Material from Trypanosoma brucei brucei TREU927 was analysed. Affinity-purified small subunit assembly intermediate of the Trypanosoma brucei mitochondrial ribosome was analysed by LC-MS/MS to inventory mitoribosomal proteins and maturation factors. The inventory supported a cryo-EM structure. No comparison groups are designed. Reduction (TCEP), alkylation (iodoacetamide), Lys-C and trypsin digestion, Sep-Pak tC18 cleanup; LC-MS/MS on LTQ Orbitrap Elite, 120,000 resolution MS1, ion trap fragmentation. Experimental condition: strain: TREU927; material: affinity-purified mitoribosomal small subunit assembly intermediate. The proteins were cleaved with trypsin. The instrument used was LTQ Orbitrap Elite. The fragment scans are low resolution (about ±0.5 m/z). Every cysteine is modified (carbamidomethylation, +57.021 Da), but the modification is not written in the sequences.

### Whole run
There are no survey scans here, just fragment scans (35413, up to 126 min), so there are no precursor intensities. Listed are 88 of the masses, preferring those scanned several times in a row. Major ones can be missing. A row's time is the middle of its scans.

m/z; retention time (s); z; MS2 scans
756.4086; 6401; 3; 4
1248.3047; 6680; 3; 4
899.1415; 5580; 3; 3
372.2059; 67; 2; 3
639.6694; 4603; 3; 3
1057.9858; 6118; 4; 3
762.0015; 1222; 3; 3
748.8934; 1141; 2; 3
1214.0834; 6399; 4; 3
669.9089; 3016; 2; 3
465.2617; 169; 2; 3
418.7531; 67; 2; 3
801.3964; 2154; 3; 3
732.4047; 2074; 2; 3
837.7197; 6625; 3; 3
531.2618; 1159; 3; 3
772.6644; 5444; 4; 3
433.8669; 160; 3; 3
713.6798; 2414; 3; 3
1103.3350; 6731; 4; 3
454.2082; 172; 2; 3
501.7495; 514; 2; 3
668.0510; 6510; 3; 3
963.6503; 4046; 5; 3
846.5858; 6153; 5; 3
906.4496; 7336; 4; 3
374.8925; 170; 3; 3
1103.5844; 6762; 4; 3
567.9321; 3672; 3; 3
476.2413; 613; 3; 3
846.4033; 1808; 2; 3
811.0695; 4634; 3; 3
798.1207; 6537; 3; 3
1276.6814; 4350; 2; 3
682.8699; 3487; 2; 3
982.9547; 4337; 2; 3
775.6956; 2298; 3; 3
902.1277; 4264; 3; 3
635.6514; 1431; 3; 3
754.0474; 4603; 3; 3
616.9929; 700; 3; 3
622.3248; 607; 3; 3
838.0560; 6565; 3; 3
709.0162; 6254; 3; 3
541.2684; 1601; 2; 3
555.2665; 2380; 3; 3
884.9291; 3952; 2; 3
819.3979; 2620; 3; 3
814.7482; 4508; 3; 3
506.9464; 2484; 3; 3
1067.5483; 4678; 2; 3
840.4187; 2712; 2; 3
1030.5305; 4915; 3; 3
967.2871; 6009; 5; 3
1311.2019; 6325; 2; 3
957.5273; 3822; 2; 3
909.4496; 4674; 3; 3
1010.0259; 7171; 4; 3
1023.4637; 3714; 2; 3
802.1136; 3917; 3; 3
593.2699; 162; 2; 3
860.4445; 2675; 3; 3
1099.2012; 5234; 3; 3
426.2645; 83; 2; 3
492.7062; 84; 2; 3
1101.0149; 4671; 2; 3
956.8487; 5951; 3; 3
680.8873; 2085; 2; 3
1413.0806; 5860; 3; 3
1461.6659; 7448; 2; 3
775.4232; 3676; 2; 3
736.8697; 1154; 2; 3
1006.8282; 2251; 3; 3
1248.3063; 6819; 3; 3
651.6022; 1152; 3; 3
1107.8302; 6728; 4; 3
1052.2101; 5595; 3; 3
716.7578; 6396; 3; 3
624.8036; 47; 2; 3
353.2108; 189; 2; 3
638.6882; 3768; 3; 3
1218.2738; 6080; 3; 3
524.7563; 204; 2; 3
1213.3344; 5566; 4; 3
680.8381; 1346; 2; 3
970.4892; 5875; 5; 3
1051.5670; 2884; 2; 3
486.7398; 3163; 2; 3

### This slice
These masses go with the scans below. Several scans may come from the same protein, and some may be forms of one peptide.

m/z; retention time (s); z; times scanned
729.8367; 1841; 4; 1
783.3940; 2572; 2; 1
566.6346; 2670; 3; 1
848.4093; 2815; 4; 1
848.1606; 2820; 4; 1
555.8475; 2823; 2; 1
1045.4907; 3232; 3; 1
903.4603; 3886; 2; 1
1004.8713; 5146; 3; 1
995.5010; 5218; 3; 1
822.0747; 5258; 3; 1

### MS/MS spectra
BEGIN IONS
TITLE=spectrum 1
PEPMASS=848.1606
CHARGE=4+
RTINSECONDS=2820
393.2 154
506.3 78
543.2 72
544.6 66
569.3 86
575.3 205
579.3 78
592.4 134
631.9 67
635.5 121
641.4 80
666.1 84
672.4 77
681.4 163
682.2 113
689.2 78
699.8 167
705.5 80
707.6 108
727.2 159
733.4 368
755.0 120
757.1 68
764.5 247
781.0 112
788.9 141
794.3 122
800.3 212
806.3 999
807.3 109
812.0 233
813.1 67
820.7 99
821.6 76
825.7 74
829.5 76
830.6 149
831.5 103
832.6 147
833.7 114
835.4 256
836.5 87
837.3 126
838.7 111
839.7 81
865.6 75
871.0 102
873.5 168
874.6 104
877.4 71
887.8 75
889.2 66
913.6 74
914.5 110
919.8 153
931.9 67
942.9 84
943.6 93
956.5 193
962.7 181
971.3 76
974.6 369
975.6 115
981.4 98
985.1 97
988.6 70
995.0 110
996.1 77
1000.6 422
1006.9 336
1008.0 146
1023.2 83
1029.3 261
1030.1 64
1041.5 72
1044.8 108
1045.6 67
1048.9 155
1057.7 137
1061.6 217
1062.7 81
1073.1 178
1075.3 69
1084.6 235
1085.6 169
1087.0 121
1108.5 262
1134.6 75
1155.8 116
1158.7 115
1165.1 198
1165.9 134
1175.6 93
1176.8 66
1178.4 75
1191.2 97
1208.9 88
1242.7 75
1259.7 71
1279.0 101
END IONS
First choice: VRENLVANHASAVFNTCETTNSPIEELSMR
Match confidence: 0.99
From: Uncharacterized protein (Tb06.2N9.90, Q585A0)
Assignments:
* 393.2 = y3
* 506.3 = y4
* 631.9 = b12++
* 635.5 = y5
* 681.4 = b13++
* 755.0 = b14++
* 764.5 = y6
* 806.3 = b22+++
* 812.0 = b15++
* 877.4 = y7
* 942.9 = b17++
* 974.6 = y8
* 975.6 = y8 M+1
* 1006.9 = b18++
* 1057.7 = b19++
* 1061.6 = y9
* 1062.7 = y9 M+1
* 1108.5 = b20++
* 1165.1 = b21++
* 1175.6 = y10
* 1208.9 = b22++
* 1259.7 = y11-NH3

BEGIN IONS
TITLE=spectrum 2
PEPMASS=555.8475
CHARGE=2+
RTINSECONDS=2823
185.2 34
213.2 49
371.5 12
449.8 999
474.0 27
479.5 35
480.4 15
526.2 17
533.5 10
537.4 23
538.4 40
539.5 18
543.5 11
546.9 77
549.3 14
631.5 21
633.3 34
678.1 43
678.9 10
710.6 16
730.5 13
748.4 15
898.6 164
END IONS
First choice: IVPAVTELLR
Match confidence: 0.90
From: Uncharacterized protein (Tb06.2N9.90, Q585A0)
Assignments:
* 185.2 = a2
* 213.2 = b2
* 449.8 = y8++
* 546.9 = precursor-H2O++
* 631.5 = y5
* 710.6 = b7
* 898.6 = y8

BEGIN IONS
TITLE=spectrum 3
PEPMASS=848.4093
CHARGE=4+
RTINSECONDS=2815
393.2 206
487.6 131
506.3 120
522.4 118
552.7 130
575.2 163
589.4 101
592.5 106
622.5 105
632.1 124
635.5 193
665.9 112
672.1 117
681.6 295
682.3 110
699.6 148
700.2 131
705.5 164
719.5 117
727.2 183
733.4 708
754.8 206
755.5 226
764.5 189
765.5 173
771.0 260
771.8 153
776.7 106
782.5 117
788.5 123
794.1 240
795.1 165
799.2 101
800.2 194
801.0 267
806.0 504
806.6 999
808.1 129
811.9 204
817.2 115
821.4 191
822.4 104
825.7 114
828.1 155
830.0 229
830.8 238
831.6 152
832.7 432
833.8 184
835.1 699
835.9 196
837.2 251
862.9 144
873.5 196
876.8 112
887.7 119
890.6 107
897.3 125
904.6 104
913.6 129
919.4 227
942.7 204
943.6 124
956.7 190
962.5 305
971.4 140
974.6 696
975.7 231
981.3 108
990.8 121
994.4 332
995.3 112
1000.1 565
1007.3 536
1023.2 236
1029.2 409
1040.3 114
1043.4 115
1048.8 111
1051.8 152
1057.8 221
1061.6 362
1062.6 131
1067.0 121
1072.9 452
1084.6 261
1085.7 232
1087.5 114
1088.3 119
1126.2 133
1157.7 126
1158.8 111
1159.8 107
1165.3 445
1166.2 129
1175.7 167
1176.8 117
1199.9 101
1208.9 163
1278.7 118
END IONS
First choice: VRENLVANHASAVFNTCETTNSPIEELSMR with an M+1 precursor
Match confidence: 0.55
Other contenders: VRENLVANHASAVFN[Deamidated]TCETTNSPIEELSMR [0.20]; VRENLVAN[Deamidated]HASAVFNTCETTNSPIEELSMR [0.10]; something unlisted [0.15]
From: Uncharacterized protein (Tb06.2N9.90, Q585A0), if the peptide is right
Assignments (first sequence):
* 393.2 = y3
* 506.3 = y4
* 635.5 = y5
* 681.6 = b13++
* 764.5 = y6 or b7-H2O
* 782.5 = b7
* 811.9 = b15++
* 942.7 = b17++
* 962.5 = b26+++
* 974.6 = y8
* 975.7 = y8 M+1
* 1000.1 = b27+++
* 1007.3 = b18++
* 1029.2 = b28+++
* 1057.8 = b19++
* 1061.6 = y9
* 1062.6 = y9 M+1
* 1072.9 = b29+++
* 1165.3 = b21++
* 1175.7 = y10
* 1176.8 = y10 M+1
* 1208.9 = b22++

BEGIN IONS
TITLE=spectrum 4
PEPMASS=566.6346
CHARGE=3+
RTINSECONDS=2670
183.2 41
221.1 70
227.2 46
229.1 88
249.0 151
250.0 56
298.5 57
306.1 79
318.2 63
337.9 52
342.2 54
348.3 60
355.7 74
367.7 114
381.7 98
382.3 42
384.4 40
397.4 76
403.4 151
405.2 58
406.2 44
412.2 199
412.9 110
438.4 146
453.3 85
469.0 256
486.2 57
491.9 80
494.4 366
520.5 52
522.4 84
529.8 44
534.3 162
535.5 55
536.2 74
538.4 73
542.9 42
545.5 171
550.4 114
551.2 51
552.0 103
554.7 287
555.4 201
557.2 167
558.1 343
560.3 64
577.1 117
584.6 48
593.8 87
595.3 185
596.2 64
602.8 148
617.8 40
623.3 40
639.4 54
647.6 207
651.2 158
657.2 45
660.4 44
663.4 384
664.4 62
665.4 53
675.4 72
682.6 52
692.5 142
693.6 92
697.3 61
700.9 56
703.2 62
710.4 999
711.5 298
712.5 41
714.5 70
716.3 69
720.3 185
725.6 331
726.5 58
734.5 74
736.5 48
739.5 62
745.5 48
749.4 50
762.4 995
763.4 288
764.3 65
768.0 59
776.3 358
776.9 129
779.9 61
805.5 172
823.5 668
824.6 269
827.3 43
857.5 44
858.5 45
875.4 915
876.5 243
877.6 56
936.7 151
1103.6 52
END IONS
First choice: [Gln->pyro-Glu]-QHGVEEVLLDTPHLK
Match confidence: 0.99
From: Uncharacterized protein (Tb06.2N9.90, Q585A0)
Assignments:
* 221.1 = a2
* 249.0 = b2
* 306.1 = b3
* 381.7 = b7++
* 397.4 = y3
* 403.4 = y7-H2O++
* 405.2 = b4
* 412.2 = y7++
* 438.4 = b8++
* 469.0 = y8++
* 494.4 = y4
* 534.3 = b5
* 593.8 = b11-H2O++
* 595.3 = y5
* 596.2 = y5 M+1
* 602.8 = b11++
* 647.6 = y11++
* 663.4 = b6
* 664.4 = b6 M+1
* 710.4 = y6
* 711.5 = y6 M+1
* 720.3 = b13++
* 725.6 = y13++
* 762.4 = b7
* 763.4 = b7 M+1
* 776.3 = b14++
* 805.5 = y7-H2O
* 823.5 = y7
* 824.6 = y7 M+1
* 875.4 = b8
* 876.5 = b8 M+1
* 936.7 = y8
* 1103.6 = b10

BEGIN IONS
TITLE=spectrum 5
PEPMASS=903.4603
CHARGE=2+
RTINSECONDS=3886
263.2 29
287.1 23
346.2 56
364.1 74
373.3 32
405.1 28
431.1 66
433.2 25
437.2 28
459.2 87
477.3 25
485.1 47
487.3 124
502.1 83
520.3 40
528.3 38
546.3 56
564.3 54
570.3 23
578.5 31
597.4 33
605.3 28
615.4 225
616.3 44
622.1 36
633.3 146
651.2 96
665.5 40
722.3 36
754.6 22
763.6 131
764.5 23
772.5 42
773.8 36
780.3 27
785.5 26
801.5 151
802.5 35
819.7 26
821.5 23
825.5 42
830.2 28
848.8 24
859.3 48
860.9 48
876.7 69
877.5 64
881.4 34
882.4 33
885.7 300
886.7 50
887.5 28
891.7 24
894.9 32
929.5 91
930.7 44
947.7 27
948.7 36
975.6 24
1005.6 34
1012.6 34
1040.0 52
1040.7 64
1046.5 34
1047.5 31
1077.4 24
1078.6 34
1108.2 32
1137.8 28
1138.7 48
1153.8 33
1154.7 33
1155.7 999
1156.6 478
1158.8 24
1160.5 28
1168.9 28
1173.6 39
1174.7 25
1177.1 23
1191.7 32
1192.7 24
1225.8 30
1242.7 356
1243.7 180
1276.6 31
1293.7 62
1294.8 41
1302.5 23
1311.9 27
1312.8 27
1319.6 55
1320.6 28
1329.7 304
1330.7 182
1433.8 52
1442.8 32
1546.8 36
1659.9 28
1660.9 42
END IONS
First choice: FDTLSSPEQWQNLLK
Match confidence: 0.99
From: Uncharacterized protein (Tb06.2N9.90, Q585A0)
Assignments:
* 263.2 = b2
* 346.2 = b3-H2O
* 364.1 = b3
* 373.3 = y3
* 459.2 = b4-H2O
* 477.3 = b4
* 487.3 = y4
* 546.3 = b5-H2O
* 564.3 = b5
* 597.4 = y5-H2O
* 615.4 = y5
* 616.3 = y5 M+1
* 633.3 = b6-H2O
* 651.2 = b6
* 763.6 = y13-H2O++
* 801.5 = y6
* 802.5 = y6 M+1
* 929.5 = y7
* 930.7 = y7 M+1
* 1005.6 = b9
* 1155.7 = y9
* 1156.6 = y9 M+1
* 1173.6 = b10-H2O
* 1174.7 = b10-H2O M+1
* 1191.7 = b10
* 1192.7 = b10 M+1
* 1242.7 = y10
* 1243.7 = y10 M+1
* 1319.6 = b11
* 1320.6 = b11 M+1
* 1329.7 = y11
* 1330.7 = y11 M+1
* 1433.8 = b12
* 1442.8 = y12
* 1546.8 = b13
* 1659.9 = b14

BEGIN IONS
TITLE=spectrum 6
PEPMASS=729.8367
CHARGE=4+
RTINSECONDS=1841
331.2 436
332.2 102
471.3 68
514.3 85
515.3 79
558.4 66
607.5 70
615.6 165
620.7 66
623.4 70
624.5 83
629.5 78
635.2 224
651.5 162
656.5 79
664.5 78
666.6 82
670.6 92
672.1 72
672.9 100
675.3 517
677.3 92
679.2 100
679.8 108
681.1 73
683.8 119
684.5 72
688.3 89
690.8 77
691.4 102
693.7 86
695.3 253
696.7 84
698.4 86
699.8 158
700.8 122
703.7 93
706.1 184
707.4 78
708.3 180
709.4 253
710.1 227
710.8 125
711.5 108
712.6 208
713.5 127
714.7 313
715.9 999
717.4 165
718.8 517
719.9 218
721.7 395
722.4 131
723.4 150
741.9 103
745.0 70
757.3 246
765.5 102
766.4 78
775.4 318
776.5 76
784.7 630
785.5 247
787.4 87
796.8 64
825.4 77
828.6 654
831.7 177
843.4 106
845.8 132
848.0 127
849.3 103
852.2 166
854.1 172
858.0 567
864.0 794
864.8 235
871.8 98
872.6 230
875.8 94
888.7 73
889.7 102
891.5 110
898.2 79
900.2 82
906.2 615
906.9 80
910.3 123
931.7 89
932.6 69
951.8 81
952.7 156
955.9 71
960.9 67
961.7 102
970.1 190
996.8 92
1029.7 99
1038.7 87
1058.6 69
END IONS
First choice: none found

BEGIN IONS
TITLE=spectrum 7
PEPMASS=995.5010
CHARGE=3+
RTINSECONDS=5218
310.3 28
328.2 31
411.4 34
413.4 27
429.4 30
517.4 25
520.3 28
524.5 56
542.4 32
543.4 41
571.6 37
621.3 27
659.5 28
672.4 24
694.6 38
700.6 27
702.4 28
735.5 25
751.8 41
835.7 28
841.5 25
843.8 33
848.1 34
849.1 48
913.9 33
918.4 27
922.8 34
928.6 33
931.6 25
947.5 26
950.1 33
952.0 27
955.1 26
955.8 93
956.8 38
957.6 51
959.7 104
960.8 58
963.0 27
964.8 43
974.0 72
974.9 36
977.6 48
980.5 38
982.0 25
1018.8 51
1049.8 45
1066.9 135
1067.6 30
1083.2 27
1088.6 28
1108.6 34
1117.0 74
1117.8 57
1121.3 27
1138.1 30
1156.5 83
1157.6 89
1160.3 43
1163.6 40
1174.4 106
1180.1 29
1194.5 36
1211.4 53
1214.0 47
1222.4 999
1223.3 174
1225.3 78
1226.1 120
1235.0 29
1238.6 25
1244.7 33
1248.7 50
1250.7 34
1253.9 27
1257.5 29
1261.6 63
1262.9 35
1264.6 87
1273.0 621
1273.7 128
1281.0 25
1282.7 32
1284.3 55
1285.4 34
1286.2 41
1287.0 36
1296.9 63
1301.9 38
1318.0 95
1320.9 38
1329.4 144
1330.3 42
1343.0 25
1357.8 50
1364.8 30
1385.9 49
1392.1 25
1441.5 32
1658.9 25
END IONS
First choice: LTLITPTITLPETYMENGASNMWLPR with a sodium ion in place of a proton (+21.982 Da) (unlocalised)
Match confidence: 0.40
Other contenders: something unlisted [0.60]
From: Uncharacterized protein (Tb06.2N9.90, Q585A0), if the peptide is right
Assignments:
* 328.2 = b3
* 542.4 = b5
* 702.4 = y5
* 959.7 = y16++
* 1066.9 = y18++
* 1067.6 = b10
* 1222.4 = y21++
* 1273.0 = y22++
* 1329.4 = y23++

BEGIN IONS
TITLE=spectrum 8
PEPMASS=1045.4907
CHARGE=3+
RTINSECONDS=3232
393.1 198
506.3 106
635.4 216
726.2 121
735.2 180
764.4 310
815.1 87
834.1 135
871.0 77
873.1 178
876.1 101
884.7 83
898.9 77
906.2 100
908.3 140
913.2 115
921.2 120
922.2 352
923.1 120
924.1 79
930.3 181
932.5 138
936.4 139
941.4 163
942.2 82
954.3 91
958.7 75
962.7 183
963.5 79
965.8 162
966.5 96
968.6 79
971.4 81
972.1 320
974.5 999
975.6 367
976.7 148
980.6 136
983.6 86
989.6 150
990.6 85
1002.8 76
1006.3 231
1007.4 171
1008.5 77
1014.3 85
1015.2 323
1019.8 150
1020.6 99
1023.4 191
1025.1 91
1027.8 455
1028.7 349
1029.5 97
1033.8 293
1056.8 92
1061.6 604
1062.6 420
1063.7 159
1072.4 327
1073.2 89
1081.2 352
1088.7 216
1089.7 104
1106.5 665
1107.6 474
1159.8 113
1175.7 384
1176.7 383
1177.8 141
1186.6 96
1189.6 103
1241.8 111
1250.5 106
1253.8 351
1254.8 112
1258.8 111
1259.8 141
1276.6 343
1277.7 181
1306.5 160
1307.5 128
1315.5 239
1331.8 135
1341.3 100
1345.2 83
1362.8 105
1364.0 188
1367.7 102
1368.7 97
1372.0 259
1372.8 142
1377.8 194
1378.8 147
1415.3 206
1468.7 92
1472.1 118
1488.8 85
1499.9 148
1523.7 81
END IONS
Against scan 1, this peptide measures about 255.16 Da lighter. The peaks in common include scan 1's y3, y4, y5, y6, y8, y9 and y10. Shifted by that mass, divided by the ion's charge: scan 1's b17++ to 815.1 (b15++ here), b19++ to 930.3 (b17++ here), b20++ to 980.6 (b18++ here), b22++ to 1081.2 (b20++ here).
First choice: ENLVANHASAVFNTCETTNSPIEELSMR
Match confidence: 0.99
From: Uncharacterized protein (Tb06.2N9.90, Q585A0)
Assignments:
* 393.1 = y3
* 506.3 = y4
* 635.4 = y5
* 764.4 = y6
* 815.1 = b15++
* 834.1 = y14++
* 884.7 = y15++
* 930.3 = b17++
* 974.5 = y8
* 975.6 = y8 M+1
* 980.6 = b18++
* 1002.8 = y27+++
* 1015.2 = y17++
* 1061.6 = y9
* 1062.6 = y9 M+1
* 1081.2 = b20++
* 1106.5 = b11
* 1107.6 = b11 M+1
* 1175.7 = y10
* 1241.8 = b23-H2O++
* 1250.5 = b23++
* 1253.8 = b12
* 1254.8 = b12 M+1
* 1276.6 = y11
* 1277.7 = y11 M+1
* 1367.7 = b13
* 1368.7 = b13 M+1
* 1377.8 = y12
* 1378.8 = y12 M+1
* 1415.3 = b26++
* 1468.7 = b14

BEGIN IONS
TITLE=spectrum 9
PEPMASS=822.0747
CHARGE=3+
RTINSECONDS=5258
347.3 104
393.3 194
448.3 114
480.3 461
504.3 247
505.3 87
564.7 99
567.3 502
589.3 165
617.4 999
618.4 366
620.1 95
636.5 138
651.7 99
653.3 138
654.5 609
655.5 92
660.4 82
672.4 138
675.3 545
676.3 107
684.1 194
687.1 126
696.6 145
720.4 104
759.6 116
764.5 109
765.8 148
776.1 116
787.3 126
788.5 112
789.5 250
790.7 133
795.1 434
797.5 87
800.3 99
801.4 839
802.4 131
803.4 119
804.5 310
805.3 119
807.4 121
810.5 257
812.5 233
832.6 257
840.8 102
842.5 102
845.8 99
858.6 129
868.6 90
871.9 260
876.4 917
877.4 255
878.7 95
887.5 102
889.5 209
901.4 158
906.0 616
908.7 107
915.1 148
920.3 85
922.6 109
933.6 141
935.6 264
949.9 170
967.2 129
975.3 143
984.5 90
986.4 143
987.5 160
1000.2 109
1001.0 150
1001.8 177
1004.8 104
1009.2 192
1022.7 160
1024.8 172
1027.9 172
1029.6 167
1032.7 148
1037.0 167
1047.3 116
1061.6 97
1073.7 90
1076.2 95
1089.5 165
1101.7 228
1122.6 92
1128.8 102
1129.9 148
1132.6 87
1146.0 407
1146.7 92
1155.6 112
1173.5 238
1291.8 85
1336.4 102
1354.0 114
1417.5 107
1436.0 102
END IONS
First choice: VVN[Deamidated]GYADGVPSLYVDLFSSSFAR
Match confidence: 0.90
From: Uncharacterized protein (Tb06.2N9.90, Q585A0)
Assignments:
* 393.3 = y3
* 480.3 = y4
* 567.3 = y5
* 654.5 = y6
* 655.5 = y6 M+1
* 720.4 = b7
* 776.1 = b15++
* 795.1 = y14++
* 801.4 = y7
* 802.4 = y7 M+1
* 832.6 = b16++
* 876.4 = b9
* 877.4 = b9 M+1
* 906.0 = b17++
* 1029.6 = y9
* 1076.2 = y20++
* 1146.0 = b22++
* 1155.6 = b12-H2O
* 1173.5 = b12

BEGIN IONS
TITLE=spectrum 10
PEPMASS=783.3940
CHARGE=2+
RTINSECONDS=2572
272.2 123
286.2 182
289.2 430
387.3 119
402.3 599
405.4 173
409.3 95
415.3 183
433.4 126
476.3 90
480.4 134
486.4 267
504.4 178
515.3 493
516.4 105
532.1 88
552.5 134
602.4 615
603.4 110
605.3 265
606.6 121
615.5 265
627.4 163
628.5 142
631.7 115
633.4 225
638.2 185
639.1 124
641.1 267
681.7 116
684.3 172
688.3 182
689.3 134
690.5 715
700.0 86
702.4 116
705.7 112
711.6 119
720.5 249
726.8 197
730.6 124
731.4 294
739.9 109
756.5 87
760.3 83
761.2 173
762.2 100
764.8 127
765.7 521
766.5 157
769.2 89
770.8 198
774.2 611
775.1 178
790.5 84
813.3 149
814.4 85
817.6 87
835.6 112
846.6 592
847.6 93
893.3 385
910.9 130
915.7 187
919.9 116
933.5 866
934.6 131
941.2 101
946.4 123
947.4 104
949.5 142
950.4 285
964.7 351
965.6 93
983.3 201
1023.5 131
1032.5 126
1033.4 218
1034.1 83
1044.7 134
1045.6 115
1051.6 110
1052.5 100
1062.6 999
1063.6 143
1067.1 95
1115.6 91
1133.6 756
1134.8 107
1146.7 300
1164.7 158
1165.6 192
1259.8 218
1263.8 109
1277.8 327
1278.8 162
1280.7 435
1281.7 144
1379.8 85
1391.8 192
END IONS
First choice: SVVFAESDESLLNR
Match confidence: 0.99
From: Uncharacterized protein (Tb06.2N9.90, Q585A0)
Assignments:
* 272.2 = y2-NH3
* 286.2 = b3
* 289.2 = y2
* 402.3 = y3
* 405.4 = a4
* 415.3 = b4-H2O
* 433.4 = b4
* 486.4 = b5-H2O
* 504.4 = b5
* 515.3 = y4
* 516.4 = y4 M+1
* 532.1 = y9++
* 602.4 = y5
* 603.4 = y5 M+1
* 615.5 = b6-H2O
* 633.4 = b6
* 641.1 = y11++
* 690.5 = y12++
* 702.4 = b7-H2O
* 720.5 = b7
* 731.4 = y6
* 774.2 = precursor-H2O++
* 817.6 = b8-H2O
* 846.6 = y7
* 847.6 = y7 M+1
* 933.5 = y8
* 934.6 = y8 M+1
* 1051.6 = b10
* 1062.6 = y9
* 1063.6 = y9 M+1
* 1115.6 = y10-H2O
* 1133.6 = y10
* 1134.8 = y10 M+1
* 1164.7 = b11
* 1259.8 = b12-H2O
* 1277.8 = b12
* 1278.8 = b12 M+1
* 1280.7 = y11
* 1281.7 = y11 M+1
* 1379.8 = y12
* 1391.8 = b13

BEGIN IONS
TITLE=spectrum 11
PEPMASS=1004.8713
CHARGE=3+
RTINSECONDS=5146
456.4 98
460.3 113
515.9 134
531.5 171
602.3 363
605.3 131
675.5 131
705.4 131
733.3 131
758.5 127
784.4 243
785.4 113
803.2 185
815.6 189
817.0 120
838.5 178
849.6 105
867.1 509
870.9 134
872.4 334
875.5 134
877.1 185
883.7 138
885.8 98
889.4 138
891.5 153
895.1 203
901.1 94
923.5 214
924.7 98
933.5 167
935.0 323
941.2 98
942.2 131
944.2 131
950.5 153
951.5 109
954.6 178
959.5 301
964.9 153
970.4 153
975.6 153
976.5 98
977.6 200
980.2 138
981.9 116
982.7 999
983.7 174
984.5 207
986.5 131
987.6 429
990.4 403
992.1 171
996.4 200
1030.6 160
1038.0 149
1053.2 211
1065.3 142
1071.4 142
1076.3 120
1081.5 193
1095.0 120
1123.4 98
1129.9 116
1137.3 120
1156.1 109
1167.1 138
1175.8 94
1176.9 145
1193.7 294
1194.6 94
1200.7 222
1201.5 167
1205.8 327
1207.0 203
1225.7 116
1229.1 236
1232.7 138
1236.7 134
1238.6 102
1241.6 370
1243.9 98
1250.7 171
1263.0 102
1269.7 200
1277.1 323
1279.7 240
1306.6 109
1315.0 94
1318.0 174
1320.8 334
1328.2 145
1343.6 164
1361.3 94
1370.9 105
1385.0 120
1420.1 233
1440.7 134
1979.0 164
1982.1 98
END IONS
First choice: GSIVVVAQEVALLGMHDYVASGGGVAASVVR with an M+1 precursor
Match confidence: 0.99
From: Uncharacterized protein (Tb06.2N9.90, Q585A0)
Assignments:
* 456.4 = b5
* 460.3 = y4
* 515.9 = y12++ or y16+++
* 602.3 = y6
* 758.5 = y8
* 803.2 = b16++
* 815.6 = y9
* 838.5 = y17++
* 867.1 = y18++
* 872.4 = y10
* 923.5 = y19++
* 942.2 = b18++
* 959.5 = y11
* 980.2 = y20++
* 982.7 = b10 or b19-H2O++
* 1030.6 = y12
* 1065.3 = y22++
* 1156.1 = b24++
* 1193.7 = y24++
* 1205.8 = b25++
* 1229.1 = y25++
* 1241.6 = b26++
* 1277.1 = b27++
* 1279.7 = b13
* 1328.2 = y27++
* 1982.1 = b19

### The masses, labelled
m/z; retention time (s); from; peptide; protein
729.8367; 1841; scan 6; no label; -
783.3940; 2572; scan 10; SVVFAESDESLLNR; Tb06.2N9.90
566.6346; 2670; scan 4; [Gln->pyro-Glu]-QHGVEEVLLDTPHLK; Tb06.2N9.90
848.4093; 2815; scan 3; VRENLVANHASAVFNTCETTNSPIEELSMR with an M+1 precursor (uncertain); Tb06.2N9.90, if the peptide is right
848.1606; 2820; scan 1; VRENLVANHASAVFNTCETTNSPIEELSMR; Tb06.2N9.90
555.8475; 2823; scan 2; IVPAVTELLR; Tb06.2N9.90
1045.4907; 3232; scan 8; ENLVANHASAVFNTCETTNSPIEELSMR; Tb06.2N9.90
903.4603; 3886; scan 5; FDTLSSPEQWQNLLK; Tb06.2N9.90
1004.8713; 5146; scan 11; GSIVVVAQEVALLGMHDYVASGGGVAASVVR with an M+1 precursor; Tb06.2N9.90
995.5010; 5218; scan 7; LTLITPTITLPETYMENGASNMWLPR and a sodium ion in place of a proton (+21.982 Da), position not fixed by the fragments (only a guess); Tb06.2N9.90, if the peptide is right
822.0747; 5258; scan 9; VVN[Deamidated]GYADGVPSLYVDLFSSSFAR; Tb06.2N9.90

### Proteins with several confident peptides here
- Scans 1, 2, 4, 5, 8, 9, 10 and 11: 8 peptides of Uncharacterized protein (Tb06.2N9.90, Q585A0). These scans cover residues 136-158, 169-193, 276-319, 330-344 and 355-385 of its 439 residues. Scans 3 and 7 may belong here too.